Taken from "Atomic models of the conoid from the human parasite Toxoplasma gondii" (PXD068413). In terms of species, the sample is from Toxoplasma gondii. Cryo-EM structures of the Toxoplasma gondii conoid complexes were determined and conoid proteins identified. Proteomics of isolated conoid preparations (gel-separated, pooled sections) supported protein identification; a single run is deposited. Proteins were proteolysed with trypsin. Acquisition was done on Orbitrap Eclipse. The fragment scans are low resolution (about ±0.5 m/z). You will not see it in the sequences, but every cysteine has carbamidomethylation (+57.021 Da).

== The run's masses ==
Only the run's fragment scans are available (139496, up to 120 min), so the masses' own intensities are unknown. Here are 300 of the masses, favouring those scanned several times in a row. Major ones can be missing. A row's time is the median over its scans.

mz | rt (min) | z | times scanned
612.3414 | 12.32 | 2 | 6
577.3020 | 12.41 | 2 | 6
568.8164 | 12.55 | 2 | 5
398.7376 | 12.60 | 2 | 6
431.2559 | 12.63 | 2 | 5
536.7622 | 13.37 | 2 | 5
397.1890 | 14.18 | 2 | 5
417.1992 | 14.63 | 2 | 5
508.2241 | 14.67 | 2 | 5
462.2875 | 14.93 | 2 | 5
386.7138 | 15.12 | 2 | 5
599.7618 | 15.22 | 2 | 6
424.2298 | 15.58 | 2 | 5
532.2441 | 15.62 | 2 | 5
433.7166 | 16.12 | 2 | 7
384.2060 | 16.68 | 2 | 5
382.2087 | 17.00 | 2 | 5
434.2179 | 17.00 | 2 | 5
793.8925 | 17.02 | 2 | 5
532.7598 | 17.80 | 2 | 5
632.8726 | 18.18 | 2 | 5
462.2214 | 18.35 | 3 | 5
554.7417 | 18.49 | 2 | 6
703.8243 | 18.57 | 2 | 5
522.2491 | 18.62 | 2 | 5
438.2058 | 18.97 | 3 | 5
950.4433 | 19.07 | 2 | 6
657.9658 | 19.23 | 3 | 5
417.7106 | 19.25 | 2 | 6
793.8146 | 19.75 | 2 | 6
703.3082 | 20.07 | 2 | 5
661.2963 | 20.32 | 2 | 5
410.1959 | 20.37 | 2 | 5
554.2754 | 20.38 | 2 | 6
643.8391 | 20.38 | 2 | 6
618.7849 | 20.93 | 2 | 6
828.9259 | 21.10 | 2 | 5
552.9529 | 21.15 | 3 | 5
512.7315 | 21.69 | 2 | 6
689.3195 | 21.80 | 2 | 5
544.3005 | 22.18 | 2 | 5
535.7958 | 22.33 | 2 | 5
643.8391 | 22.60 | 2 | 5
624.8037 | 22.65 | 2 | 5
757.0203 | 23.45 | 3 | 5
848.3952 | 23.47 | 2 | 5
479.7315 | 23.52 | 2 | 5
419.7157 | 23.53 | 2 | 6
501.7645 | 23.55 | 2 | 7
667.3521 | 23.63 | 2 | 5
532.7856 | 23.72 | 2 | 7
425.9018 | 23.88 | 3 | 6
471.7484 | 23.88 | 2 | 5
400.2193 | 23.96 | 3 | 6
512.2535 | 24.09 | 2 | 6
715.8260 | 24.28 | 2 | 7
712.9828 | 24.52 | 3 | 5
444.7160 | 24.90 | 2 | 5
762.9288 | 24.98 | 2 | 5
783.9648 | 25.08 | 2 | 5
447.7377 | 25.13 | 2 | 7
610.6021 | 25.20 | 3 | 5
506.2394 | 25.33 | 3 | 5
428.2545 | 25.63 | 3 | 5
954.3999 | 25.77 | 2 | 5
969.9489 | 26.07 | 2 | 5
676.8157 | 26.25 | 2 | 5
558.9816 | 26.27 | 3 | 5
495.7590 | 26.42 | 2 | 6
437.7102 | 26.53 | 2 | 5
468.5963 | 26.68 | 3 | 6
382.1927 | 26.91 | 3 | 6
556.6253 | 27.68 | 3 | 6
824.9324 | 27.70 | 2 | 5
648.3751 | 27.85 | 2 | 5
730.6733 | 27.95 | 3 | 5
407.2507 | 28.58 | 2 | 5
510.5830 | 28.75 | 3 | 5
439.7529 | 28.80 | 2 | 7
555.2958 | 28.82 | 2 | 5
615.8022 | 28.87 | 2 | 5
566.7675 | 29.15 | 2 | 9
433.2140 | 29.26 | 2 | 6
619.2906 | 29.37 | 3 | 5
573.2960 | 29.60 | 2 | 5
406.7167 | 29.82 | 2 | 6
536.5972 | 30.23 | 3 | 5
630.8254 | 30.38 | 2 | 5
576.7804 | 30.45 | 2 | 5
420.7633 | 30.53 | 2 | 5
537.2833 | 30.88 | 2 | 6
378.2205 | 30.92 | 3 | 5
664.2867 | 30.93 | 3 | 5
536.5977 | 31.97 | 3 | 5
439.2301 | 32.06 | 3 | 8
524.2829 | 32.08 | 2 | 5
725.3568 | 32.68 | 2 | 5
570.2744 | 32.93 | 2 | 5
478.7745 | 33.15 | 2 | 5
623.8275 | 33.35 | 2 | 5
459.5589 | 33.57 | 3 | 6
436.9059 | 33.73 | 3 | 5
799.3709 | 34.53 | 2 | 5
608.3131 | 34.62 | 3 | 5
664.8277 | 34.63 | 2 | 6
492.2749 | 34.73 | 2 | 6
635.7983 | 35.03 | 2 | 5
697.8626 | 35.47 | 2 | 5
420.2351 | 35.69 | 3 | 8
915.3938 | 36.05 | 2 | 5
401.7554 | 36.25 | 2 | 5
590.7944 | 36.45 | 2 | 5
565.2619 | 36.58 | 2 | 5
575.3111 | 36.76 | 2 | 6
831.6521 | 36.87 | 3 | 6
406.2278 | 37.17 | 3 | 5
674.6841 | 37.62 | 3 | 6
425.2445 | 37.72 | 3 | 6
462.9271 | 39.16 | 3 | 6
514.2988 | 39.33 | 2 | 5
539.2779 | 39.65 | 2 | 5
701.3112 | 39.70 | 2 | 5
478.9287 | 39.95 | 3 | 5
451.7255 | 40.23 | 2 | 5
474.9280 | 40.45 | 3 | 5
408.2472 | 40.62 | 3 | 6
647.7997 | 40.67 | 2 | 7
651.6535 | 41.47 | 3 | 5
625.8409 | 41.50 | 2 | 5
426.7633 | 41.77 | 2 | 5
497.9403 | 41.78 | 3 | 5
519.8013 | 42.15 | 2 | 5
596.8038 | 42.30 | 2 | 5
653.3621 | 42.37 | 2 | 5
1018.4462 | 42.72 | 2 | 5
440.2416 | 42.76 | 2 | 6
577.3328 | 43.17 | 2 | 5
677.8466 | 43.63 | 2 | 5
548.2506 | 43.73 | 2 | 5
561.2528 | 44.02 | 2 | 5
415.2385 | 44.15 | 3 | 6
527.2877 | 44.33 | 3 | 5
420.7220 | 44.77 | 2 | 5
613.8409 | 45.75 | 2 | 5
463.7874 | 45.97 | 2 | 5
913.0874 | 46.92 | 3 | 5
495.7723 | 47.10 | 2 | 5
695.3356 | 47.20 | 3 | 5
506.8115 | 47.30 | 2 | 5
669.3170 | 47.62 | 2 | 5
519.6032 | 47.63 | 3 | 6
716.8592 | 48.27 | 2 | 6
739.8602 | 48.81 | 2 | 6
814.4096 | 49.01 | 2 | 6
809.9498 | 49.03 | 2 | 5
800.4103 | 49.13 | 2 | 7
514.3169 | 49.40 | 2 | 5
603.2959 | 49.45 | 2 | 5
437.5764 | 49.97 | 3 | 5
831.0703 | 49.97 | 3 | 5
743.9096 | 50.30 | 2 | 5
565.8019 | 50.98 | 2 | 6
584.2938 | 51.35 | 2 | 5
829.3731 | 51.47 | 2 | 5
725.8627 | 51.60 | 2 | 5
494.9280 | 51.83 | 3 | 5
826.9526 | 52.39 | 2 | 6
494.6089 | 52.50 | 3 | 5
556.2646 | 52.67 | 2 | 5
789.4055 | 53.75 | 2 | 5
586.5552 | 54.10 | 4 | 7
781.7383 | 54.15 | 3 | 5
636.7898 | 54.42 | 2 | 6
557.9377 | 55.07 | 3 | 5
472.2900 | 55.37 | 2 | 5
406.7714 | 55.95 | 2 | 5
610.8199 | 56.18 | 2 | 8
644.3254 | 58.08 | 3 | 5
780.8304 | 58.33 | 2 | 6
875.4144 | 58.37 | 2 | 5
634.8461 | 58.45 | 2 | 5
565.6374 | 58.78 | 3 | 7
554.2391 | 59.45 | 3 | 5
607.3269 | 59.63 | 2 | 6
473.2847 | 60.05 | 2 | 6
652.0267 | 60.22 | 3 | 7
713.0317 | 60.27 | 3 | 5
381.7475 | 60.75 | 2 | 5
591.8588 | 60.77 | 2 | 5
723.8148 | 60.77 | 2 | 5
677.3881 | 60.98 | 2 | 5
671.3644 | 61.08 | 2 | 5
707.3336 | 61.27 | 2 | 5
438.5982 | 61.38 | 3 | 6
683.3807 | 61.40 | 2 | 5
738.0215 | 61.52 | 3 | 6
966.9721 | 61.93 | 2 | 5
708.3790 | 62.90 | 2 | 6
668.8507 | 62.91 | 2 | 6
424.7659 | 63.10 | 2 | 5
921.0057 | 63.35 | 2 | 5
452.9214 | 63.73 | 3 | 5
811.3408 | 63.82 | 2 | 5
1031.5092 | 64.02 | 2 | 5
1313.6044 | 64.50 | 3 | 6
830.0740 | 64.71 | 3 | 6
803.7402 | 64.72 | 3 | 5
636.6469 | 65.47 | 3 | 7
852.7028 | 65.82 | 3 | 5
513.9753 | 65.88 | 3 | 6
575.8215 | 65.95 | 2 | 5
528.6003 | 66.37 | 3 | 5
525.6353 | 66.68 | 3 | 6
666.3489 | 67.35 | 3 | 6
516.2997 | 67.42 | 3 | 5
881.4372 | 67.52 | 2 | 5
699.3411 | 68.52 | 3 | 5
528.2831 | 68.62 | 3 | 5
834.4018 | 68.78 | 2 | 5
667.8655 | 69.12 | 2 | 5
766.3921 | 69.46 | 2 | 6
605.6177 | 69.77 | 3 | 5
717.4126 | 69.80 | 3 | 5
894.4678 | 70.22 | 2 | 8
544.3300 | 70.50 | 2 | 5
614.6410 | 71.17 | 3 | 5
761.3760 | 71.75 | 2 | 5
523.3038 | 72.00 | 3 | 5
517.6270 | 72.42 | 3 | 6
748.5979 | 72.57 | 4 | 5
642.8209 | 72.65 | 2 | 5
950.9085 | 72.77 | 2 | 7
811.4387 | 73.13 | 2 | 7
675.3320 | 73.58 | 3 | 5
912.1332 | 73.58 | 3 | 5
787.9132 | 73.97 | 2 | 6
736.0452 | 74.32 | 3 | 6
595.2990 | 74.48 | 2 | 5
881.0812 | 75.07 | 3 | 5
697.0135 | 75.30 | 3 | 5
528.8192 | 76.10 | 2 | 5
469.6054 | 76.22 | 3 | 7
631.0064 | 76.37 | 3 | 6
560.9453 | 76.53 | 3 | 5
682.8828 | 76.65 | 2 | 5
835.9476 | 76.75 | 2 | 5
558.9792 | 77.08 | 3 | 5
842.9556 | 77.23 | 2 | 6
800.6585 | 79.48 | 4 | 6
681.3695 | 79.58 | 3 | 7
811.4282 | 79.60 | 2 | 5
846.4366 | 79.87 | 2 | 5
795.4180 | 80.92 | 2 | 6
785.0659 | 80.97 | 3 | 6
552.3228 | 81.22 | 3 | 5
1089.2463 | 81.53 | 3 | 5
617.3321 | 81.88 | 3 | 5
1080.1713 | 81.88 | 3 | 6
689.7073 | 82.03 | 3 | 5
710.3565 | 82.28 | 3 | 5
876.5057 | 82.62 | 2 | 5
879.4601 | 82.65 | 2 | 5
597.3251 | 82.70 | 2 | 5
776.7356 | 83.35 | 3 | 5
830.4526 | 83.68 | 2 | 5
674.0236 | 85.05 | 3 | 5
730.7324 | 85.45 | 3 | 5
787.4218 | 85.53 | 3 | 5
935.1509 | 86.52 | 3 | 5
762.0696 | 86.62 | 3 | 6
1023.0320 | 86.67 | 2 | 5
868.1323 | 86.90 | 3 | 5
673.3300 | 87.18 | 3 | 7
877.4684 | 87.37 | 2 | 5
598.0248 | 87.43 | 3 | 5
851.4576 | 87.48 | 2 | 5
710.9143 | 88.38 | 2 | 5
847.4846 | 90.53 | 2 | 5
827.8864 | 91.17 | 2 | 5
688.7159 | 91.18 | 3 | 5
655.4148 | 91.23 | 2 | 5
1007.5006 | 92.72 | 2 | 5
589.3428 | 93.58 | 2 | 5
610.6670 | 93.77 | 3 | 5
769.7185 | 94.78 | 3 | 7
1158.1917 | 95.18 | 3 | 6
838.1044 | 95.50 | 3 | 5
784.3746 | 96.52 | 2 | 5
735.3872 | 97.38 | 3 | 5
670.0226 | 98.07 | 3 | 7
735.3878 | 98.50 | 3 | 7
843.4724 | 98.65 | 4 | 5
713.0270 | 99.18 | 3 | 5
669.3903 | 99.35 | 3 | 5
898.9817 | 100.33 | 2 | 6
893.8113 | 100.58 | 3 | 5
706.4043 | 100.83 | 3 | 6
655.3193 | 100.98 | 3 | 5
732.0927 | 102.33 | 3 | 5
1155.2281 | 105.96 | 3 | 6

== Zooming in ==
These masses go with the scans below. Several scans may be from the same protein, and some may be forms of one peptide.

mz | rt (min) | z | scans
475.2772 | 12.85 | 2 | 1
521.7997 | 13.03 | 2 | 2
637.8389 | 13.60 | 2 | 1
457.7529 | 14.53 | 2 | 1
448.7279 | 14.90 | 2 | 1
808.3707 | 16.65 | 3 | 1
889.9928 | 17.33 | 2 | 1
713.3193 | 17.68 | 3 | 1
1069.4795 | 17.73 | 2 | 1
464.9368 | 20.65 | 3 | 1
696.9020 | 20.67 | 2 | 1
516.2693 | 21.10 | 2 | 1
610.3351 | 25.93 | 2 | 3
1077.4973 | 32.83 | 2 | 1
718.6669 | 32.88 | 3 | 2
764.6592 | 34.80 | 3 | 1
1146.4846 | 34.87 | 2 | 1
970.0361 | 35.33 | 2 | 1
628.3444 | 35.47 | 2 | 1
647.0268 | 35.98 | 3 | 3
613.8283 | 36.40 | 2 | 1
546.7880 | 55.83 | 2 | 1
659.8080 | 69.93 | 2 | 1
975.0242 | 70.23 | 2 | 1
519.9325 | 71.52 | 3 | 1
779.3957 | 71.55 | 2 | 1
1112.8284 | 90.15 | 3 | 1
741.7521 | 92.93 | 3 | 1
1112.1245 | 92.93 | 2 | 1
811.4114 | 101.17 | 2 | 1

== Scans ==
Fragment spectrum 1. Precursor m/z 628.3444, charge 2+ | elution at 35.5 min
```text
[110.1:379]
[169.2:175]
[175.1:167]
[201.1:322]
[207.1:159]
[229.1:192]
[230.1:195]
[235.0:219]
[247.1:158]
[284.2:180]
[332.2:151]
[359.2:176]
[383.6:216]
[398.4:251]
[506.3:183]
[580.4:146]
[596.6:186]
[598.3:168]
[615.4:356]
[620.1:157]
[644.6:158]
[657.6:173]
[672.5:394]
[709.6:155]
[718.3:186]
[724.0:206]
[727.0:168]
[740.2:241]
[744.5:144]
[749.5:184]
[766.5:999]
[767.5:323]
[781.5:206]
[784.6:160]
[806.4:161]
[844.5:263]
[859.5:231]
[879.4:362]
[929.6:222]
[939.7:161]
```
Annotation: y3 +HNK = 398.4, y5 +SL = 598.3, y7 +PA = 766.5, y8 +L = 879.4, b3 +AAS = 230.1, y5-H2O = 580.4, b4-H2O = 359.2, immonium H = 110.1, y7 iso1 = 767.5
Candidates, best first:
- AASFLPASLHNK, probability 90%
Source protein: Uncharacterized protein (TGME49_295650, A0A125YFC5)

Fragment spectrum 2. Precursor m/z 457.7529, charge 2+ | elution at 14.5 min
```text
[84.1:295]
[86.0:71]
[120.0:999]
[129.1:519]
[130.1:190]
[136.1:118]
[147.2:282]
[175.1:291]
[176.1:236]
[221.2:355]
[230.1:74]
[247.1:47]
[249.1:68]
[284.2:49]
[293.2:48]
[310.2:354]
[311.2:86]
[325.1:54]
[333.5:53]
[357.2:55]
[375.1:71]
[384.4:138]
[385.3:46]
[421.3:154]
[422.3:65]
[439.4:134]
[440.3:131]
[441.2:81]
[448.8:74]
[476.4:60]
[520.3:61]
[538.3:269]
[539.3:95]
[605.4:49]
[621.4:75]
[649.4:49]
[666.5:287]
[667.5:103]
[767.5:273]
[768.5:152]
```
Annotation: y1 +K = 147.2, y2 +Y = 310.2, y3 +E = 439.4, y4 +V = 538.3, y5 +K = 666.5, y6 +T = 767.5, y6²⁺ = 384.4, b2 +FT = 249.1, b4 +KV = 476.4, b5 +E = 605.4, b6 +Y = 768.5, y1-H2O = 129.1, y2-NH3 = 293.2, y3-H2O = 421.3, y4-H2O = 520.3, y5-NH3 = 649.4, a2 = 221.2, precursor-H2O²⁺ = 448.8, immonium Y = 136.1, y4 iso1 = 539.3, y5 iso1 = 667.5
Candidates, best first:
- FTKVEYK, probability 99%
Source protein: Ribosomal protein RPL10 (RPL10, A0A125YSQ4)

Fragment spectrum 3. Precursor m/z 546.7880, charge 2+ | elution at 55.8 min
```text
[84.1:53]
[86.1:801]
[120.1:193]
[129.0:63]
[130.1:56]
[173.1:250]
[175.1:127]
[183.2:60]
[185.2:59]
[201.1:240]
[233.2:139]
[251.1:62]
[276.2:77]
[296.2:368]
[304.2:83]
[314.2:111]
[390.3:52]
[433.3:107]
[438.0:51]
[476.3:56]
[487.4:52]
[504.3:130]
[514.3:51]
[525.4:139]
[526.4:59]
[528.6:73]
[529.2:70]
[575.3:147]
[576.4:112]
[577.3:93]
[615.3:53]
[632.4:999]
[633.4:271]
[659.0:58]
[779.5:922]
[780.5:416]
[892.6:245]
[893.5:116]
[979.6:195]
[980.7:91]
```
Annotation: y1 +R = 175.1, y2 +E = 304.2, y3 +E = 433.3, y4 +A = 504.3, y5 +A = 575.3, y6 +G = 632.4, y7 +F = 779.5, y7²⁺ = 390.3, y8 +L = 892.6, y9 +S = 979.6, b2 +LS = 201.1, b3 +L = 314.2, y6-NH3 = 615.3, b2-H2O = 183.2, b3-H2O = 296.2, a2 = 173.1, immonium F = 120.1, y6 iso1 = 633.4, y7 iso1 = 780.5, y8 iso1 = 893.5, y9 iso1 = 980.7
Candidates, best first:
- LSLFGAAEER, probability 99%
Source protein: Uncharacterized protein (TGME49_295650, A0A125YFC5)

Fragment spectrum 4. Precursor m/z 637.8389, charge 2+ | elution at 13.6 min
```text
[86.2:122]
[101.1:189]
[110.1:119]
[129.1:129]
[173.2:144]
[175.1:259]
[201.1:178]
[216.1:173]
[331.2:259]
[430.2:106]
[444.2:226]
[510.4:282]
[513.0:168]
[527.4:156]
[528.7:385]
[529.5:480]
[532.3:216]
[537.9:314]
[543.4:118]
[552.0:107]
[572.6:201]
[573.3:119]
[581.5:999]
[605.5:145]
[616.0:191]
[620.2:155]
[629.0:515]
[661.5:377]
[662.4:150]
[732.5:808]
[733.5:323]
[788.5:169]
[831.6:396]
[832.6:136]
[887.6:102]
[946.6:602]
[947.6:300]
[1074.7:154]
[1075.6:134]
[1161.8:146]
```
Annotation: y1 +R = 175.1, y4 +QTK = 532.3, y5 +E = 661.5, y5²⁺ = 331.2, y6 +A = 732.5, y7 +V = 831.6, y8 +D = 946.6, y9 +Q = 1074.7, y9²⁺ = 537.9, y10 +S = 1161.8, y10²⁺ = 581.5, b2 +IS = 201.1, b4 +QD = 444.2, b5 +V = 543.4, a2 = 173.2, precursor-H2O²⁺ = 629.0, y5 iso1 = 662.4, y6 iso1 = 733.5, y7 iso1 = 832.6, y8 iso1 = 947.6
Candidates, best first:
- ISQDVAEQTKR, probability 99%
Source protein: Uncharacterized protein (TGME49_295650, A0A125YFC5)

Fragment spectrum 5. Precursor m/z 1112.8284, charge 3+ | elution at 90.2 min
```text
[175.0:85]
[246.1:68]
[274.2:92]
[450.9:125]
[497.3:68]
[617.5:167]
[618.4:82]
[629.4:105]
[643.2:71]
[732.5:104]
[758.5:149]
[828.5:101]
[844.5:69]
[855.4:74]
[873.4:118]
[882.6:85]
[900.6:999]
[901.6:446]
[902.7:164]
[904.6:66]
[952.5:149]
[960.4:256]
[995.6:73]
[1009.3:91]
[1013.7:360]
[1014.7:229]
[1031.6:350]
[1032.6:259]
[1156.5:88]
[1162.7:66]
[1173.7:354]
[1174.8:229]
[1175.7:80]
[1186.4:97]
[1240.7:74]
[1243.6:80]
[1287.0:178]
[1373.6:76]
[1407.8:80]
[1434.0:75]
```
Annotation: y1 +R = 175.0, y5 = 617.5, y6 +D = 732.5, y8 +PA = 900.6, y8²⁺ = 450.9, y9 +L = 1013.7, y10 +C = 1173.7, y11 +L = 1287.0, y12 +F = 1434.0, b5 = 629.4, b6 +E = 758.5, b8 +SD = 960.4, b9 +A = 1031.6, b11 +PD = 1243.6, b15²⁺ = 844.5, b17²⁺ +TD = 952.5, b20²⁺ +FLC = 1162.7, y8-H2O = 882.6, y9-H2O = 995.6, b4-NH3 = 497.3, b7-NH3 = 828.5, y5 iso1 = 618.4, y8 iso1 = 901.6, y9 iso1 = 1014.7, b9 iso1 = 1032.6, y10 iso1 = 1174.8
Candidates, best first:
- EDRLDESDAPDEEGETDFLCLPADEVLTR, probability 99%
Source protein: Uncharacterized protein (TGME49_295650, A0A125YFC5)

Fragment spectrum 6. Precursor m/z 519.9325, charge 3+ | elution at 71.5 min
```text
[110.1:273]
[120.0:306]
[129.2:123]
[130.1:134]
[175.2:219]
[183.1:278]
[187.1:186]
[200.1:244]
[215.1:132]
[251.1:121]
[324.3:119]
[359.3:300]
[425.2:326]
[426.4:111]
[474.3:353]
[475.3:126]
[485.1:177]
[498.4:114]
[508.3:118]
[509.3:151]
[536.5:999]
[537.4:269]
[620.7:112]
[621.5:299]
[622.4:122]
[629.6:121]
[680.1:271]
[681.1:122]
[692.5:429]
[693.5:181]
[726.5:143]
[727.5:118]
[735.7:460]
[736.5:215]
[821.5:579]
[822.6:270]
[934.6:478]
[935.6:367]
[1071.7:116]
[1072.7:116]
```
Annotation: y1 +R = 175.2, y3 +LA = 359.3, y4 +D = 474.3, y5 +F = 621.5, y7 +EA = 821.5, y8 +L = 934.6, y9 +H = 1071.7, y9²⁺ = 536.5, y10²⁺ +W = 629.6, y11²⁺ +T = 680.1, b2 +AQ = 200.1, b2-NH3 = 183.1, y6 or b12²⁺ = 692.5, immonium H = 110.1, immonium F = 120.0, y4 iso1 = 475.3, y5 iso1 = 622.4, y7 iso1 = 822.6, y8 iso1 = 935.6
Candidates, best first:
- AQTWHLEAFDLAR, probability 99%
Source protein: Uncharacterized protein (TGME49_295650, A0A125YFC5)

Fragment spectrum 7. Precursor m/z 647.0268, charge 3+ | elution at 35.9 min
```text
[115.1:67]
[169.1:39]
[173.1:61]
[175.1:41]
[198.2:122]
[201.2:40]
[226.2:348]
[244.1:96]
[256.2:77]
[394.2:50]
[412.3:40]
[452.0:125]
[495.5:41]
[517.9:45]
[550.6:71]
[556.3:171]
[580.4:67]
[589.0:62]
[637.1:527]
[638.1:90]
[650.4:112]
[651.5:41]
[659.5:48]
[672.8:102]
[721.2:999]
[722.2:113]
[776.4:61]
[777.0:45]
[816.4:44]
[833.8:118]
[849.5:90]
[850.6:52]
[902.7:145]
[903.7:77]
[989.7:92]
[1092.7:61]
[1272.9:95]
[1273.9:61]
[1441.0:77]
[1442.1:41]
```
Annotation: y2 +PK = 244.1, y4 +PA = 412.3, y6 +PA = 580.4, y9 +PPK = 902.7, y9²⁺ = 452.0, y10 +S = 989.7, y10²⁺ = 495.5, y13 +PSV = 1272.9, y13²⁺ = 637.1, y14²⁺ +A = 672.8, y15 +P = 1441.0, y15²⁺ = 721.2, y17²⁺ +PQ = 833.8, y17³⁺ = 556.3, b2 +SS = 175.1, y2-H2O = 226.2, b3-H2O = 256.2, b7-NH3 = 650.4, b7-NH3 iso1 = 651.5, y9 iso1 = 903.7, y13 iso1 = 1273.9, y15 iso1 = 1442.1
Candidates, best first:
- SSVPQPAPSVSPPKPAPAPK, probability 99%
Source protein: dihydrolipoyllysine-residue succinyltransferase (TGME49_219550, A0A125YJF1)

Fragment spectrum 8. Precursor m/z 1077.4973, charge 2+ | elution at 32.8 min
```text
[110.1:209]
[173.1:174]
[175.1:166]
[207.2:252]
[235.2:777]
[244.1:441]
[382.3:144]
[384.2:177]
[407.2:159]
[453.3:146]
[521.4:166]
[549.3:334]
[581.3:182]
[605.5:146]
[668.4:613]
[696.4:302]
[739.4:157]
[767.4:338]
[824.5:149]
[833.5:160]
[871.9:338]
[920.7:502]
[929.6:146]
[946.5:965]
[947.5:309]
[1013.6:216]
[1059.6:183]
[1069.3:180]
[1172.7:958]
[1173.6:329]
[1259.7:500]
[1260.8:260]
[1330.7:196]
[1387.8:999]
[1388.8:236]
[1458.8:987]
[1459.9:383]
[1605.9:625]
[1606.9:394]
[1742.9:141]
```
Annotation: y1 +R = 175.1, y9 = 946.5, y11 +PE = 1172.7, y12 +S = 1259.7, y13 +A = 1330.7, y14 +G = 1387.8, y15 +A = 1458.8, y16 +F = 1605.9, y17 +H = 1742.9, y17²⁺ = 871.9, y18²⁺ +P = 920.7, b2 +DG = 173.1, b3 +A = 244.1, b6 +APH = 549.3, b7 +F = 696.4, b8 +A = 767.4, b9 +G = 824.5, y9-NH3 = 929.6, a5 = 384.2, a6 = 521.4, a7 = 668.4, a8 = 739.4, immonium H = 110.1, y9 iso1 = 947.5, y11 iso1 = 1173.6, y12 iso1 = 1260.8, y14 iso1 = 1388.8, y15 iso1 = 1459.9, y16 iso1 = 1606.9
Candidates, best first:
- DGAAPHFAGASPEPGTQGETTR, probability 99%
Source protein: Uncharacterized protein (TGME49_295650, A0A125YFC5)

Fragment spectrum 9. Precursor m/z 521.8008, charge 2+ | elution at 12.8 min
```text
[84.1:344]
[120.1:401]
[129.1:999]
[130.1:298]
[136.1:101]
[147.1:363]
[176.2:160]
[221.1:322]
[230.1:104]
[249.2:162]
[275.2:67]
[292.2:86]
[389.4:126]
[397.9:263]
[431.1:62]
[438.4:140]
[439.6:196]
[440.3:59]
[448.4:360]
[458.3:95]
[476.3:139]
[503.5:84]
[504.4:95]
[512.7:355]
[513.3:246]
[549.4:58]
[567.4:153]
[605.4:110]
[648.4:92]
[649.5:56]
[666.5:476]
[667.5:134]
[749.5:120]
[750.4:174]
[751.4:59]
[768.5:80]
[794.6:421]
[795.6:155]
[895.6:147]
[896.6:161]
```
Relative to scan 2, the neutral mass is about 128.10 Da heavier. Recurring here: scan 2's b2, b4, b5, b6 and y1. Shifted by that mass: that scan's y2 to 438.4 (y3 here), y3 to 567.4 (y4 here), y4 to 666.5 (y5 here), y5 to 794.6 (y6 here), y6 to 895.6 (y7 here).
Annotation: y1 +K = 147.1, y2 +K = 275.2, y3 +Y = 438.4, y4 +E = 567.4, y5 +V = 666.5, y6 +K = 794.6, y6²⁺ = 397.9, y7 +T = 895.6, y7²⁺ = 448.4, b2 +FT = 249.2, b4 +KV = 476.3, b5 +E = 605.4, b6 +Y = 768.5, b7 +K = 896.6, y1-H2O = 129.1, y4-H2O = 549.4, y5-H2O = 648.4, b4-H2O = 458.3, b6-H2O = 750.4, a2 = 221.1, precursor-H2O²⁺ = 512.7, immonium Y = 136.1, y5 iso1 = 667.5, y6 iso1 = 795.6
Candidates, best first:
- FTKVEYKK, probability 99%
Source protein: Ribosomal protein RPL10 (RPL10, A0A125YSQ4)

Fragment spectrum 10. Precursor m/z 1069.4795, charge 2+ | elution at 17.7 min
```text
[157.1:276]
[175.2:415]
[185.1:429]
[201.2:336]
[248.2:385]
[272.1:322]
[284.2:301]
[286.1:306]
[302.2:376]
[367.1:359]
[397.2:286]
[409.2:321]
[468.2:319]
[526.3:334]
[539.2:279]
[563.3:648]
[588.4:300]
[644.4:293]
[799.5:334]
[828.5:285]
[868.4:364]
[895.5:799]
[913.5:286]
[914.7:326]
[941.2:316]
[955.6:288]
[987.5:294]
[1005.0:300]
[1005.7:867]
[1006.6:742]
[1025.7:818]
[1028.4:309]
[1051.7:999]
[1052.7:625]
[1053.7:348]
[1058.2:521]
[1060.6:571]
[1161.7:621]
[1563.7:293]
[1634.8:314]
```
Annotation: y2 +TK = 248.2, y5 +GEE = 563.3, y8 +GFK = 895.5, y10 +HE = 1161.7, y14 = 1563.7, y15 +A = 1634.8, y16²⁺ +T = 868.4, y19²⁺ +ATT = 1005.0, b2 +EA = 201.2, b3 +T = 302.2, b3-H2O = 284.2, b7-H2O = 644.4, b19-H2O²⁺ = 987.5, precursor-H2O²⁺ = 1060.6
Candidates, best first:
- EATTTASDAEHEGFKGEETK, probability 99%
Source protein: Uncharacterized protein (TGME49_295650, A0A125YFC5)

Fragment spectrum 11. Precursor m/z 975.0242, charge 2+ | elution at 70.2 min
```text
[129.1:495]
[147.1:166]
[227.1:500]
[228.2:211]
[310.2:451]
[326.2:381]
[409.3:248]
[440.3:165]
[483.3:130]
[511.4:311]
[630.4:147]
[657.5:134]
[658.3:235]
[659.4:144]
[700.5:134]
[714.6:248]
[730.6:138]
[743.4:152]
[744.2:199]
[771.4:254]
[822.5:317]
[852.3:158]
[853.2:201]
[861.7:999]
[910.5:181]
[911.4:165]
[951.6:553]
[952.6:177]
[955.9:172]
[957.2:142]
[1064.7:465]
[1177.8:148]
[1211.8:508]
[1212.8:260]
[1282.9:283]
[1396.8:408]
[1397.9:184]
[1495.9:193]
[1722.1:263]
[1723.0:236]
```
Annotation: y1 +K = 147.1, y2 +Y = 310.2, y3 +V = 409.3, y7 = 822.5, y8 +E = 951.6, y9 +I = 1064.7, y10 +F = 1211.8, y11 +A = 1282.9, y12 +N = 1396.8, y13 +V = 1495.9, y15 +PE = 1722.1, y15²⁺ = 861.7, b13²⁺ = 714.6, y1-H2O = 129.1, y8 iso1 = 952.6, y10 iso1 = 1212.8, y12 iso1 = 1397.9, y15 iso1 = 1723.0
Candidates, best first:
- KVPEVNAFIEGNEIVYK, probability 99%
Source protein: dihydrolipoyllysine-residue succinyltransferase (TGME49_219550, A0A125YJF1)

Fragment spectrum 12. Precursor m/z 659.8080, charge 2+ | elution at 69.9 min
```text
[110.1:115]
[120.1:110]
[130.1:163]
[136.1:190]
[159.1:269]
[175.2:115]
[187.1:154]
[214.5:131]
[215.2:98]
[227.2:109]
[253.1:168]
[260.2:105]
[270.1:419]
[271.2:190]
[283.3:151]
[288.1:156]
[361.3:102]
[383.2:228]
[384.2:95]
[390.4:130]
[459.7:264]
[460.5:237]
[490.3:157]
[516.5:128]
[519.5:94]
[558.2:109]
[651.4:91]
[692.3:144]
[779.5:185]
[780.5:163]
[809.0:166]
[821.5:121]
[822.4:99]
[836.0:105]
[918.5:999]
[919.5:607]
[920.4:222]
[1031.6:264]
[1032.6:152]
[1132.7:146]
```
Annotation: y1 +R = 175.2, y2 +W = 361.3, y3 +E = 490.3, y5 +SD = 692.3, y6 +E = 821.5, y7 +P = 918.5, y8 +L = 1031.6, y8²⁺ = 516.5, y9 +T = 1132.7, b2 +WT = 288.1, b2-H2O = 270.1, b3-H2O = 383.2, a2 = 260.2, y7 iso1 = 919.5, y8 iso1 = 1032.6
Candidates, best first:
- WTLPESDEWR, probability 99%
Source protein: Uncharacterized protein (TGME49_295650, A0A125YFC5)

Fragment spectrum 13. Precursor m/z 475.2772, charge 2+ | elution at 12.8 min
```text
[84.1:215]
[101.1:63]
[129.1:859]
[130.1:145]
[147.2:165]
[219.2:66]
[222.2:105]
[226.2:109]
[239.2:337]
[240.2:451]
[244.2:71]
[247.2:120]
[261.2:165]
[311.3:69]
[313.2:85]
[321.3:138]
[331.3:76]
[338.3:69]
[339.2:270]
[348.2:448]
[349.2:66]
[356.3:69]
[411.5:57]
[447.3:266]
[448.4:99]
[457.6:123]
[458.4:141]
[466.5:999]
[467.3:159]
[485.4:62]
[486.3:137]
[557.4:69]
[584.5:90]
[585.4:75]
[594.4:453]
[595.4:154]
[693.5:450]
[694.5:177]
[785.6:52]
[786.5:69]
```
Annotation: y1 +K = 147.2, y2 +N = 261.2, y3 +S = 348.2, y4 +V = 447.3, y5 +F = 594.4, y6 +V = 693.5, y7²⁺ +K = 411.5, b3 +QKV = 356.3, y1-H2O = 129.1, y2-NH3 = 244.2, y3-NH3 = 331.3, b2-H2O = 239.2, b2-NH3 = 240.2, b3-H2O = 338.3, b3-NH3 = 339.2, b4-H2O = 485.4, b4-NH3 = 486.3, b5-H2O = 584.5, b7-H2O = 785.6, b7-NH3 = 786.5, a1 = 101.1, precursor-H2O²⁺ = 466.5, y4 iso1 = 448.4, y5 iso1 = 595.4, y6 iso1 = 694.5
Candidates, best first:
- QKVFVSNK, probability 99%
Source protein: Ribosomal protein RPL10 (RPL10, A0A125YSQ4)

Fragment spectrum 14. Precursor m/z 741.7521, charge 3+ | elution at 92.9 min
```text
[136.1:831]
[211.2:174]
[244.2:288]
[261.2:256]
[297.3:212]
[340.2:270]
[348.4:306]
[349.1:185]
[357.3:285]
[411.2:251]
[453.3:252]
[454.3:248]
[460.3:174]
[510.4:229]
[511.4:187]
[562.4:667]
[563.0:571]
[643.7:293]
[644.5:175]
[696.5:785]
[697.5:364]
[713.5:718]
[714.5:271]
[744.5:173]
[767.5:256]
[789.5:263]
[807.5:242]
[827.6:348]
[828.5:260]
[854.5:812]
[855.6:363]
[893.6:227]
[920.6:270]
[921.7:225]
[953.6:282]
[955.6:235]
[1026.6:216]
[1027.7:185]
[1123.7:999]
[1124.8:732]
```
Annotation: y2 +PK = 244.2, y3 +L = 357.3, y6 +PNQ = 696.5, y7 +A = 767.5, y8 +S = 854.5, y9 +V = 953.6, b4 = 411.2, b5 +V = 510.4, b7 +SF = 744.5, y6 iso1 = 697.5, y8 iso1 = 855.6
Candidates, best first:
- LSPLVSFSLPSAAVSAPNQLPK, probability 90%
Source protein: Uncharacterized protein (TGME49_295650, A0A125YFC5)

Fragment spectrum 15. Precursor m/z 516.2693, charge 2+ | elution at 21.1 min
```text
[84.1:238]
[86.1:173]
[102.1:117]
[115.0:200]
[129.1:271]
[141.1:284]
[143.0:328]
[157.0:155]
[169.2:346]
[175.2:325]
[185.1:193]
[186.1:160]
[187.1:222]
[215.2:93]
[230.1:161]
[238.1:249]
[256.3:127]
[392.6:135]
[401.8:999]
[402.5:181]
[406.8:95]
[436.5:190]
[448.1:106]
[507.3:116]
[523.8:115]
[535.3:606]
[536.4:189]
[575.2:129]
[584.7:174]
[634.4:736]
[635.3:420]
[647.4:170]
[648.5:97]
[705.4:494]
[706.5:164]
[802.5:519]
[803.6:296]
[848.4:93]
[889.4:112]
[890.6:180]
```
Annotation: y1 +R = 175.2, y3 +CL = 448.1, y4 +S = 535.3, y5 +V = 634.4, y6 +A = 705.4, y7 +P = 802.5, y7²⁺ = 401.8, y8 +S = 889.4, b2 +AA = 143.0, b3 +S = 230.1, precursor-H2O²⁺ = 507.3, immonium L/I = 86.1, y4 iso1 = 536.4, y6 iso1 = 706.5, y7 iso1 = 803.6
Candidates, best first:
- AASPAVSCLR, probability 99%
Source protein: Uncharacterized protein (TGME49_295650, A0A125YFC5)

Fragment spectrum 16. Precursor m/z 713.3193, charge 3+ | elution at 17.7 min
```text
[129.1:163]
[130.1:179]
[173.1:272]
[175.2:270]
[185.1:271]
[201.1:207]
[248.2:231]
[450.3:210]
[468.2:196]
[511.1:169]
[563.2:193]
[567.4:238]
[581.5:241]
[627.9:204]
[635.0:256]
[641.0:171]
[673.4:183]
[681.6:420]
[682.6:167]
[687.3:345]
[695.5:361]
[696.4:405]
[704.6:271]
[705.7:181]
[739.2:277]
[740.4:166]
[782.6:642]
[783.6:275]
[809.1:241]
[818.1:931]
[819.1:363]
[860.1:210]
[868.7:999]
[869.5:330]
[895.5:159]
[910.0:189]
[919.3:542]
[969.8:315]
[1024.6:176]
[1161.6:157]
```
Same neutral mass as scan 10, in a different charge state and at about the same time. Shared peaks include scan 10's b2, y2, y5, y8, y10 and y16²⁺.
Annotation: y2 +TK = 248.2, y5 +GEE = 563.2, y8 +GFK = 895.5, y9 +E = 1024.6, y10 +H = 1161.6, y10²⁺ = 581.5, y12²⁺ +AE = 681.6, y13²⁺ +D = 739.2, y14²⁺ +S = 782.6, y15²⁺ +A = 818.1, y16²⁺ +T = 868.7, y17²⁺ +T = 919.3, y18²⁺ +T = 969.8, b2 +EA = 201.1, y1-H2O = 129.1, y1-NH3 = 130.1, y6-H2O = 673.4, y17-H2O²⁺ = 910.0, a2 = 173.1
Candidates, best first:
- EATTTASDAEHEGFKGEETK, probability 99%
Source protein: Uncharacterized protein (TGME49_295650, A0A125YFC5)

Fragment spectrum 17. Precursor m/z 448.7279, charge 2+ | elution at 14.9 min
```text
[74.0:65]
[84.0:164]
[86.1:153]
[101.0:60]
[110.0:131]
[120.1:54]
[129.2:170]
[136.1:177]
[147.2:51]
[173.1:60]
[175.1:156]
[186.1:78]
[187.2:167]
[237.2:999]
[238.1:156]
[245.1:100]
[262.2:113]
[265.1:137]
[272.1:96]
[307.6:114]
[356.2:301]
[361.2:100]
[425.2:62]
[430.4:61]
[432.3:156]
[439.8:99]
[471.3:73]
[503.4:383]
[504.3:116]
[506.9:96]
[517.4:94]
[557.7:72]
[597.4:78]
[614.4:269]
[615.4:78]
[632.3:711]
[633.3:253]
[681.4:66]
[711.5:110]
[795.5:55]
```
Annotation: y1 +R = 175.1, y2 +S = 262.2, y3 +V = 361.2, y4 +A = 432.3, y5 +A = 503.4, y6 +E = 632.3, y7 +Y = 795.5, b2 +TY = 265.1, y2-NH3 = 245.1, y6-H2O = 614.4, a1 = 74.0, a2 = 237.2, precursor-H2O²⁺ = 439.8, immonium Y = 136.1, y5 iso1 = 504.3, y6-H2O iso1 = 615.4, y6 iso1 = 633.3
Candidates, best first:
- TYEAAVSR, probability 99%
Source protein: Uncharacterized protein (TGME49_295650, A0A125YFC5)

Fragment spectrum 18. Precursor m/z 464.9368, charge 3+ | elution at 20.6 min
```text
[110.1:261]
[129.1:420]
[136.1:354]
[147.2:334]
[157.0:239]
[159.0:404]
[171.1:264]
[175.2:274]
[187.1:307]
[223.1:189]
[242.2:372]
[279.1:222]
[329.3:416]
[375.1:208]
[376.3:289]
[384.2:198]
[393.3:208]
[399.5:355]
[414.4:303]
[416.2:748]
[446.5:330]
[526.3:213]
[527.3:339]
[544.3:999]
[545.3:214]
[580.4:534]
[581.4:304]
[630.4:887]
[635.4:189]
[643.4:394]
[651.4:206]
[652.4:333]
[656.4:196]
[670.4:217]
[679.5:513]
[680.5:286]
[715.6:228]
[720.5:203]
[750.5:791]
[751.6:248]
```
Annotation: y1 +R = 175.2, y3 +PG = 329.3, y4 +S = 416.2, y5 +Q = 544.3, y6 +V = 643.4, b4 = 384.2, b6 +PV = 580.4, b7 +V = 679.5, b8 +A = 750.5, y5-H2O = 526.3, y5 iso1 = 545.3, b7 iso1 = 680.5, b8 iso1 = 751.6
Candidates, best first:
- KPASPVVAVQSPGR, probability 99%
Source protein: dihydrolipoyllysine-residue succinyltransferase (TGME49_219550, A0A125YJF1)

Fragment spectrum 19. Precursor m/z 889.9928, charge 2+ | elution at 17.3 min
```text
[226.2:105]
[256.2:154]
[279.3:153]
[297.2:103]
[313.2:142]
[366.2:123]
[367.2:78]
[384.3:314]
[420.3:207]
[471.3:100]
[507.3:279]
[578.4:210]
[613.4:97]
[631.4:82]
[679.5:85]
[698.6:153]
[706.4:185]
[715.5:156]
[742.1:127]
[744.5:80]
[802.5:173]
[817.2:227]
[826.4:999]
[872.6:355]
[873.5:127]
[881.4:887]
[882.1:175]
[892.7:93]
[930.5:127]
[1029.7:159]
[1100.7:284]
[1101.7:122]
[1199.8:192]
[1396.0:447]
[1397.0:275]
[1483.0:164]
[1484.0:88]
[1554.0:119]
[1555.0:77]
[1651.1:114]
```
Relative to scan 18, this peptide measures about 386.18 Da heavier. The peaks in common include scan 18's b4 and b7. Moved by the same mass: that scan's y3 to 715.5 (y6 here), y4 to 802.5 (y7 here), y5 to 930.5 (y8 here), y6 to 1029.7 (y9 here).
Annotation: y6 = 715.5, y7 +S = 802.5, y8 +Q = 930.5, y9 +V = 1029.7, y10 +A = 1100.7, y11 +V = 1199.8, y13 +PV = 1396.0, y13²⁺ = 698.6, y14 +S = 1483.0, y14²⁺ = 742.1, y15 +A = 1554.0, y16 +P = 1651.1, y16²⁺ = 826.4, b2 +KP = 226.2, b3 +A = 297.2, b4 +S = 384.3, b7 +PVV = 679.5, b3-H2O = 279.3, b4-H2O = 366.2, b16²⁺ or y16-H2O²⁺ = 817.2, precursor-H2O²⁺ = 881.4, y10 iso1 = 1101.7, y13 iso1 = 1397.0, y14 iso1 = 1484.0, y15 iso1 = 1555.0
Candidates, best first:
- KPASPVVAVQSPGREEK, probability 99%
Source protein: dihydrolipoyllysine-residue succinyltransferase (TGME49_219550, A0A125YJF1)

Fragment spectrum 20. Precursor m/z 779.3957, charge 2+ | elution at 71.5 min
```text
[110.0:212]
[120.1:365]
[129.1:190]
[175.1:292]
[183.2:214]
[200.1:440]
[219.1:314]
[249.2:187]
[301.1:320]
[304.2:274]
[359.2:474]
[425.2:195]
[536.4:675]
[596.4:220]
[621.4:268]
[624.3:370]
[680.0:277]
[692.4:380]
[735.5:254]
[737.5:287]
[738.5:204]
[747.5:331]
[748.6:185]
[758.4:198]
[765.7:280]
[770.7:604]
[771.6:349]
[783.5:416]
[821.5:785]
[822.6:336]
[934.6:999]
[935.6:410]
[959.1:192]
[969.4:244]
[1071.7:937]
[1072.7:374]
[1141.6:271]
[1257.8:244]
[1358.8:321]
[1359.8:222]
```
The same neutral mass as scan 6, in a different charge state and at about the same time. Shared peaks include that scan's y1, y3, y5, y7, y8, y9, y9²⁺ and y11²⁺.
Annotation: y1 +R = 175.1, y3 +LA = 359.2, y5 +FD = 621.4, y6 +A = 692.4, y7 +E = 821.5, y8 +L = 934.6, y9 +H = 1071.7, y9²⁺ = 536.4, y10 +W = 1257.8, y11 +T = 1358.8, y11²⁺ = 680.0, b2 +AQ = 200.1, b3 +T = 301.1, b5 +WH = 624.3, b6 +L = 737.5, b2-NH3 = 183.2, a5 = 596.4, precursor-H2O²⁺ = 770.7, immonium H = 110.0, immonium F = 120.1, y7 iso1 = 822.6, y8 iso1 = 935.6, y9 iso1 = 1072.7, y11 iso1 = 1359.8
Candidates, best first:
- AQTWHLEAFDLAR, probability 99%
Source protein: Uncharacterized protein (TGME49_295650, A0A125YFC5)

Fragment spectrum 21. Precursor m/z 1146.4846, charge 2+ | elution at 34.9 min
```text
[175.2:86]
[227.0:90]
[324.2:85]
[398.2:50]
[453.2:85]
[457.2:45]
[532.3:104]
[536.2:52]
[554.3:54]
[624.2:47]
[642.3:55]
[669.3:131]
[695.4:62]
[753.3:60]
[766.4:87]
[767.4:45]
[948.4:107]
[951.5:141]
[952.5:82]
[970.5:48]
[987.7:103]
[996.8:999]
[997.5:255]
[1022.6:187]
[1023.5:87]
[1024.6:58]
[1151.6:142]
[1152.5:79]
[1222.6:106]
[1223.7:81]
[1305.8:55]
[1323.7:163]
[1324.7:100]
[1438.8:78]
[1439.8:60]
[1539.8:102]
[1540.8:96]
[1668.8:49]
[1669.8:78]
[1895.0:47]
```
Annotation: y1 +R = 175.2, y6 = 532.3, y7 +Y = 695.4, y8 +A = 766.4, y12 = 1022.6, y13 +E = 1151.6, y14 +A = 1222.6, y15 +T = 1323.7, y16 +D = 1438.8, y17 +T = 1539.8, y18 +E = 1668.8, y20 +PE = 1895.0, y20²⁺ = 948.4, y21²⁺ +P = 996.8, b5 = 398.2, b7 +PE = 624.2, b8 +E = 753.3, y5-H2O = 457.2, y15-H2O = 1305.8, y21-H2O²⁺ = 987.7, y11 or b10-H2O = 951.5, y8 iso1 = 767.4, y12 iso1 = 1023.5, y13 iso1 = 1152.5, y14 iso1 = 1223.7, y15 iso1 = 1324.7, y16 iso1 = 1439.8, y17 iso1 = 1540.8
Candidates, best first:
- GGGEPPEETDTAEAGGAAYGAGGDR, probability 99%
Source protein: Uncharacterized protein (TGME49_295650, A0A125YFC5)

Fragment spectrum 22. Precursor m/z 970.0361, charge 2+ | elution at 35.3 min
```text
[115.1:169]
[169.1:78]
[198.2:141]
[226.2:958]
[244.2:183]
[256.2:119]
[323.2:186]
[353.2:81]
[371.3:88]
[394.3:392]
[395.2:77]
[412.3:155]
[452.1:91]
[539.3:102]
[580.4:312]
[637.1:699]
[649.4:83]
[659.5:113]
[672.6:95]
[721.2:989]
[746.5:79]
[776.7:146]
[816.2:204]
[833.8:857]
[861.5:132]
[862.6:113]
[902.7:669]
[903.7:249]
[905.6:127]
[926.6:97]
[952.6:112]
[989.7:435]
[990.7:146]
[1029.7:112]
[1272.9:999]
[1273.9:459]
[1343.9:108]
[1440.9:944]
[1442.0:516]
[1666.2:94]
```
The same neutral mass as scan 7, in a different charge state. The peaks in common include that scan's y9, y10, y13, y13²⁺, y14²⁺, y15, y15²⁺ and y17²⁺.
Annotation: y2 +PK = 244.2, y4 +PA = 412.3, y6 +PA = 580.4, y9 +PPK = 902.7, y10 +S = 989.7, y13 +PSV = 1272.9, y13²⁺ = 637.1, y14 +A = 1343.9, y14²⁺ = 672.6, y15 +P = 1440.9, y15²⁺ = 721.2, y17 +PQ = 1666.2, y17²⁺ = 833.8, y19²⁺ +SV = 926.6, b4 = 371.3, y2-H2O = 226.2, y4-H2O = 394.3, b3-H2O = 256.2, b4-H2O = 353.2, b7-H2O = 649.4, b8-H2O = 746.5, y4-H2O iso1 = 395.2, y9 iso1 = 903.7, y10 iso1 = 990.7, y13 iso1 = 1273.9, y15 iso1 = 1442.0
Candidates, best first:
- SSVPQPAPSVSPPKPAPAPK, probability 99%
Source protein: dihydrolipoyllysine-residue succinyltransferase (TGME49_219550, A0A125YJF1)

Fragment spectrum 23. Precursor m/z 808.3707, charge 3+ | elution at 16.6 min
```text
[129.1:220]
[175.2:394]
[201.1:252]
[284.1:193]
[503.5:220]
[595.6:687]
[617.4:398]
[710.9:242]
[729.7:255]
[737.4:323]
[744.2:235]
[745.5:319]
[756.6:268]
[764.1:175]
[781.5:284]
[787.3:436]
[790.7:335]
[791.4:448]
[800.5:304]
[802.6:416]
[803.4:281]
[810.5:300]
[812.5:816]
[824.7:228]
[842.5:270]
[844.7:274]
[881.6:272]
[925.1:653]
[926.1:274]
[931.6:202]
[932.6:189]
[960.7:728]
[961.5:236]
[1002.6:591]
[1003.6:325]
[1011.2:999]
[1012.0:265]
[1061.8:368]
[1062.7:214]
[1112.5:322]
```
Relative to scan 16, this peptide measures about 285.15 Da heavier. The peaks in common include scan 16's b2. Moved by the same mass, divided by the ion's charge: scan 16's y14²⁺ to 925.1 (y16²⁺ here), y15²⁺ to 960.7 (y17²⁺ here), y16²⁺ to 1011.2 (y18²⁺ here), y17²⁺ to 1061.8 (y19²⁺ here).
Annotation: y1 +R = 175.2, y6 = 791.4, y16²⁺ = 925.1, y16³⁺ = 617.4, y17²⁺ +A = 960.7, y18²⁺ +T = 1011.2, y19²⁺ +T = 1061.8, b2 +EA = 201.1, b3-H2O = 284.1, y15²⁺ or b17²⁺ = 881.6, precursor-H2O³⁺ = 802.6
Candidates, best first:
- EATTTASDAEHEGFKGEETKER, probability 90%
Source protein: Uncharacterized protein (TGME49_295650, A0A125YFC5)

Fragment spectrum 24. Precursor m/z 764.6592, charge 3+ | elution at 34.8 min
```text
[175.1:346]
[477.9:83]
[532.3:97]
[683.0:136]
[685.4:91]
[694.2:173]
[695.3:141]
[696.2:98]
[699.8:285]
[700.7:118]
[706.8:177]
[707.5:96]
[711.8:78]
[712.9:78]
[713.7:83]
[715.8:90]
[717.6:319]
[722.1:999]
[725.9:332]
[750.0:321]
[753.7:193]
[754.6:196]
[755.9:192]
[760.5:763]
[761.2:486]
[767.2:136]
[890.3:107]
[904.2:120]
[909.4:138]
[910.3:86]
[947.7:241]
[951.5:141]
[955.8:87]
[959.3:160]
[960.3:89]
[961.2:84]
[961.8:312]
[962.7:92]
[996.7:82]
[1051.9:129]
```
The same neutral mass as scan 21, at another charge and at about the same time. The peaks in common include that scan's y1, y6 and y21²⁺.
Annotation: y1 +R = 175.1, y6 = 532.3, y11 = 951.5, y21²⁺ = 996.7, b15²⁺ = 699.8, b20²⁺ = 909.4, y16-NH3²⁺ = 711.8
Candidates, best first:
- GGGEPPEETDTAEAGGAAYGAGGDR, probability 90%
Source protein: Uncharacterized protein (TGME49_295650, A0A125YFC5)

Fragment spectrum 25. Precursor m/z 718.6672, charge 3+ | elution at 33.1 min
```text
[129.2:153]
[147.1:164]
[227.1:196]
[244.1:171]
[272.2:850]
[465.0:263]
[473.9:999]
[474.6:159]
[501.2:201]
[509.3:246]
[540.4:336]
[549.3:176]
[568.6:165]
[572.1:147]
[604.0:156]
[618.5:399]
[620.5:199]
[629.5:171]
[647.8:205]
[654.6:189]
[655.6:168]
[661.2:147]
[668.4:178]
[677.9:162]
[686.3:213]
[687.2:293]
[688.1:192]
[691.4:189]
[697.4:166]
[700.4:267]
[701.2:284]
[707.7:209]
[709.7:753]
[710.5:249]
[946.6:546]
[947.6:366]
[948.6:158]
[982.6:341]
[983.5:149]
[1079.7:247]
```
The same neutral mass as scan 8, at another charge and at about the same time. Recurring here: scan 8's b3, b6 and y9.
Annotation: y6 = 691.4, y9 +PGT = 946.6, y9²⁺ = 473.9, b3 +DGA = 244.1, b6 +APH = 549.3, b11 = 982.6, b12 +P = 1079.7, b12²⁺ = 540.4, a7 = 668.4, y9 iso1 = 947.6, b11 iso1 = 983.5
Candidates, best first:
- DGAAPHFAGASPEPGTQGETTR, probability 90%
Source protein: Uncharacterized protein (TGME49_295650, A0A125YFC5)

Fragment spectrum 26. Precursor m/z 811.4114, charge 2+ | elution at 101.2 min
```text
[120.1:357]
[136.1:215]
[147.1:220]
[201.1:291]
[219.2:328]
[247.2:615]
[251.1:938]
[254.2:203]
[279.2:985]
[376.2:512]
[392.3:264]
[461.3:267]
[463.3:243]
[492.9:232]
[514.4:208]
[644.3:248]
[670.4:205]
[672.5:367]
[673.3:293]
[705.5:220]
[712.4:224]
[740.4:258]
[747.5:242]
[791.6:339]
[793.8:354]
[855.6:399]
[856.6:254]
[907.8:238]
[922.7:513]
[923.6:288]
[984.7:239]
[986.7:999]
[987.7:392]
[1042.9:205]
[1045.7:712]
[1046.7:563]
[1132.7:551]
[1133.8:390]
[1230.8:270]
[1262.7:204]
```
Annotation: y2 +DL = 247.2, y8 = 986.7, y10 +ED = 1230.8, y11²⁺ +I = 672.5, b2 +DY = 279.2, b3 +I = 392.3, b10 = 1262.7, b8-H2O = 984.7, a2 = 251.1, immonium Y = 136.1, y8 iso1 = 987.7
Candidates, best first:
- DYIEDPRLM(ox)LLDL, probability 90%
Source protein: dihydrolipoyllysine-residue succinyltransferase (TGME49_219550, A0A125YJF1)

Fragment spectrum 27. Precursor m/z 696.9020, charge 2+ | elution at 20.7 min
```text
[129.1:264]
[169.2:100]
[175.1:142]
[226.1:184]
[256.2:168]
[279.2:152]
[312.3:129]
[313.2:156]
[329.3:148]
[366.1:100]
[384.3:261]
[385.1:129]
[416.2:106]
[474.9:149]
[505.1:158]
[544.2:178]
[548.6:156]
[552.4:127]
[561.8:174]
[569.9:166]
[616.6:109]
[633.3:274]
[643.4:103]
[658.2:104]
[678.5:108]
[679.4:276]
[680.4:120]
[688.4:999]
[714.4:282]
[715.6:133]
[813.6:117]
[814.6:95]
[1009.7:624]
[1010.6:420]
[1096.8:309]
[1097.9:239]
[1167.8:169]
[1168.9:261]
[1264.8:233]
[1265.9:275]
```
The same neutral mass as scan 18, in a different charge state and at about the same time. Recurring here: scan 18's b4, b7, y1, y3, y4, y5 and y6.
Annotation: y1 +R = 175.1, y3 +PG = 329.3, y4 +S = 416.2, y5 +Q = 544.2, y6 +V = 643.4, y7 +A = 714.4, y8 +V = 813.6, y10 +PV = 1009.7, y11 +S = 1096.8, y12 +A = 1167.8, y13 +P = 1264.8, y13²⁺ = 633.3, b2 +KP = 226.1, b4 +AS = 384.3, b7 +PVV = 679.4, y3-NH3 = 312.3, b3-H2O = 279.2, b4-H2O = 366.1, a6 = 552.4, precursor-H2O²⁺ = 688.4, b7 iso1 = 680.4, y7 iso1 = 715.6, y10 iso1 = 1010.6, y11 iso1 = 1097.9
Candidates, best first:
- KPASPVVAVQSPGR, probability 99%
Source protein: dihydrolipoyllysine-residue succinyltransferase (TGME49_219550, A0A125YJF1)

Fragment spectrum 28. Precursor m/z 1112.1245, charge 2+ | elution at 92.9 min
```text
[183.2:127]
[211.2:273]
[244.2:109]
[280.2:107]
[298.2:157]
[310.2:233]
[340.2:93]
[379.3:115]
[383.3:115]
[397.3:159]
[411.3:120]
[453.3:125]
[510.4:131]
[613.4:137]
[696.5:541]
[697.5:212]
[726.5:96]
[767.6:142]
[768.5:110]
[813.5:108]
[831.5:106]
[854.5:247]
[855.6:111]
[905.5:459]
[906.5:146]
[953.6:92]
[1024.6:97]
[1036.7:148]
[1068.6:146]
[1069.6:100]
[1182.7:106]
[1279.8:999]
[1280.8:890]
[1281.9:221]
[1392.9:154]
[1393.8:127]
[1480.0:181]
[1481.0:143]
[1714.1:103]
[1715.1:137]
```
Same neutral mass as scan 14, at another charge and at about the same time. Shared peaks include scan 14's b4, b5, y2, y6, y7, y8 and y9.
Annotation: y2 +PK = 244.2, y6 = 696.5, y7 +A = 767.6, y8 +S = 854.5, y9 +V = 953.6, y10 +A = 1024.6, y12 +SA = 1182.7, y13 +P = 1279.8, y14 +L = 1392.9, y15 +S = 1480.0, y17 +SF = 1714.1, b3 +LSP = 298.2, b4 +L = 411.3, b5 +V = 510.4, b8 +SFS = 831.5, y3-NH3 = 340.2, b2-H2O = 183.2, b3-H2O = 280.2, b7-H2O = 726.5, b8-H2O = 813.5, a4 = 383.3, y6 iso1 = 697.5, y8 iso1 = 855.6, y13 iso1 = 1280.8, y14 iso1 = 1393.8, y15 iso1 = 1481.0
Candidates, best first:
- LSPLVSFSLPSAAVSAPNQLPK, probability 99%
Source protein: Uncharacterized protein (TGME49_295650, A0A125YFC5)

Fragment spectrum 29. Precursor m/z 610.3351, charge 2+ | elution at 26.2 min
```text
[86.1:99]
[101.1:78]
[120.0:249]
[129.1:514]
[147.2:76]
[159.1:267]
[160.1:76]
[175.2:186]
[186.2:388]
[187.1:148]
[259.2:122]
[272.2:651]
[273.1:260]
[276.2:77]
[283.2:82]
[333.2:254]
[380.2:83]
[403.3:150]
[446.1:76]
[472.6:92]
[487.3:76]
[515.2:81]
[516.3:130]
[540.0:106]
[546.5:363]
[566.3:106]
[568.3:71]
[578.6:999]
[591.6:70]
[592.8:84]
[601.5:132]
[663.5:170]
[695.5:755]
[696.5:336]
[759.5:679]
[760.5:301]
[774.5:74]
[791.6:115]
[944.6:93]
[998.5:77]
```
Annotation: y1 +R = 175.2, y7 = 759.5, y7²⁺ = 380.2, y9 +GK = 944.6, y10²⁺ +F = 546.5, b2 +GA = 129.1, b3 +F = 276.2, b4 +G = 333.2, b3-NH3 = 259.2, a2 = 101.1, precursor-H2O²⁺ = 601.5, immonium L/I = 86.1, immonium F = 120.0, y7 iso1 = 760.5
Candidates, best first:
- GAFGKPM(ox)GLVAR, probability 99%
Source protein: Ribosomal protein RPL10 (RPL10, A0A125YSQ4)

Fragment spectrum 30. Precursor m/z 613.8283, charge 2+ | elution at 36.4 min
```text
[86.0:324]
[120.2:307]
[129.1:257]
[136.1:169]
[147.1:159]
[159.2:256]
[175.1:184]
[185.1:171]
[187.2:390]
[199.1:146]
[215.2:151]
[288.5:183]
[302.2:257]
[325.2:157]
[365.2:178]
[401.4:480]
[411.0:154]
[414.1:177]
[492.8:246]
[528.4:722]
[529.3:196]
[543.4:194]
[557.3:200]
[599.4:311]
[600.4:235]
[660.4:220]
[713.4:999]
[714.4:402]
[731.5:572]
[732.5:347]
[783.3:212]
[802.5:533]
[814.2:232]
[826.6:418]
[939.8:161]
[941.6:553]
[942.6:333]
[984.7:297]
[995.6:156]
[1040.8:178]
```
Annotation: y1 +R = 175.1, y5 = 528.4, y6 +A = 599.4, y7 +N = 713.4, y8 +I = 826.6, y8²⁺ = 414.1, y9 +D = 941.6, y10 +V = 1040.8, b2 +VS = 187.2, b4 +VD = 401.4, b10 = 995.6, y2-NH3 = 215.2, a2 = 159.2, immonium L/I = 86.0, y5 iso1 = 529.3, y7 iso1 = 714.4, y9 iso1 = 942.6
Candidates, best first:
- VSVDINAPQAGR, probability 99%
Source protein: dihydrolipoyllysine-residue succinyltransferase (TGME49_219550, A0A125YJF1)

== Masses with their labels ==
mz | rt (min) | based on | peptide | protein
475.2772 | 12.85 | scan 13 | QKVFVSNK | RPL10
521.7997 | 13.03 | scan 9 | FTKVEYKK | RPL10
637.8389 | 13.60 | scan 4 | ISQDVAEQTKR | Uncharacterized protein (A0A125YFC5)
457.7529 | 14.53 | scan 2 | FTKVEYK | RPL10
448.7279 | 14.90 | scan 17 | TYEAAVSR | Uncharacterized protein (A0A125YFC5)
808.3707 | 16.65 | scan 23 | EATTTASDAEHEGFKGEETKER | Uncharacterized protein (A0A125YFC5)
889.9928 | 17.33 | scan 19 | KPASPVVAVQSPGREEK | dihydrolipoyllysine-residue succinyltransferase (A0A125YJF1)
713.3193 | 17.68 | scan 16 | EATTTASDAEHEGFKGEETK | Uncharacterized protein (A0A125YFC5)
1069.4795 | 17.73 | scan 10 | EATTTASDAEHEGFKGEETK | Uncharacterized protein (A0A125YFC5)
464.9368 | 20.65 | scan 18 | KPASPVVAVQSPGR | dihydrolipoyllysine-residue succinyltransferase (A0A125YJF1)
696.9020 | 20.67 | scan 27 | KPASPVVAVQSPGR | dihydrolipoyllysine-residue succinyltransferase (A0A125YJF1)
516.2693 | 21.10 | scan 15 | AASPAVSCLR | Uncharacterized protein (A0A125YFC5)
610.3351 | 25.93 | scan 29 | GAFGKPM(ox)GLVAR | RPL10
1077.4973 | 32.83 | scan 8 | DGAAPHFAGASPEPGTQGETTR | Uncharacterized protein (A0A125YFC5)
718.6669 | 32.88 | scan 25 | DGAAPHFAGASPEPGTQGETTR | Uncharacterized protein (A0A125YFC5)
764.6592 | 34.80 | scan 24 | GGGEPPEETDTAEAGGAAYGAGGDR | Uncharacterized protein (A0A125YFC5)
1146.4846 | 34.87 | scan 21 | GGGEPPEETDTAEAGGAAYGAGGDR | Uncharacterized protein (A0A125YFC5)
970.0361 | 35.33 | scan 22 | SSVPQPAPSVSPPKPAPAPK | dihydrolipoyllysine-residue succinyltransferase (A0A125YJF1)
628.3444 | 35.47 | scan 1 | AASFLPASLHNK | Uncharacterized protein (A0A125YFC5)
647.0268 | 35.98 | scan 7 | SSVPQPAPSVSPPKPAPAPK | dihydrolipoyllysine-residue succinyltransferase (A0A125YJF1)
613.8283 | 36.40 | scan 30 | VSVDINAPQAGR | dihydrolipoyllysine-residue succinyltransferase (A0A125YJF1)
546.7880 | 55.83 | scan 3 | LSLFGAAEER | Uncharacterized protein (A0A125YFC5)
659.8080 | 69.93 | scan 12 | WTLPESDEWR | Uncharacterized protein (A0A125YFC5)
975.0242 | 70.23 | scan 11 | KVPEVNAFIEGNEIVYK | dihydrolipoyllysine-residue succinyltransferase (A0A125YJF1)
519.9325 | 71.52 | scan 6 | AQTWHLEAFDLAR | Uncharacterized protein (A0A125YFC5)
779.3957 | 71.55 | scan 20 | AQTWHLEAFDLAR | Uncharacterized protein (A0A125YFC5)
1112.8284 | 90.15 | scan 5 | EDRLDESDAPDEEGETDFLCLPADEVLTR | Uncharacterized protein (A0A125YFC5)
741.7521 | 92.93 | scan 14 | LSPLVSFSLPSAAVSAPNQLPK | Uncharacterized protein (A0A125YFC5)
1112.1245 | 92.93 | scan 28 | LSPLVSFSLPSAAVSAPNQLPK | Uncharacterized protein (A0A125YFC5)
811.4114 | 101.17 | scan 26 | DYIEDPRLM(ox)LLDL | dihydrolipoyllysine-residue succinyltransferase (A0A125YJF1)

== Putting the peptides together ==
- Scans 1, 3, 4, 5, 6, 8, 10, 12, 14, 15, 16, 17, 20, 21, 23, 24, 25 and 28: 13 peptides of Uncharacterized protein (TGME49_295650, A0A125YFC5). These scans cover residues 34-55, 151-172, 185-196, 328-356, 364-385, 401-420, 425-459, 489-507 and 616-628 of its 683 residues.
- Scans 2, 9, 13 and 29: 4 peptides of Ribosomal protein RPL10 (RPL10, A0A125YSQ4). These scans cover residues 117-128, 163-170 and 176-183 of its 221 residues.
- Scans 7, 11, 18, 19, 22, 26, 27 and 30: 6 peptides of dihydrolipoyllysine-residue succinyltransferase (TGME49_219550, A0A125YJF1). These scans cover residues 135-146, 206-242, 313-329 and 458-470 of its 470 residues.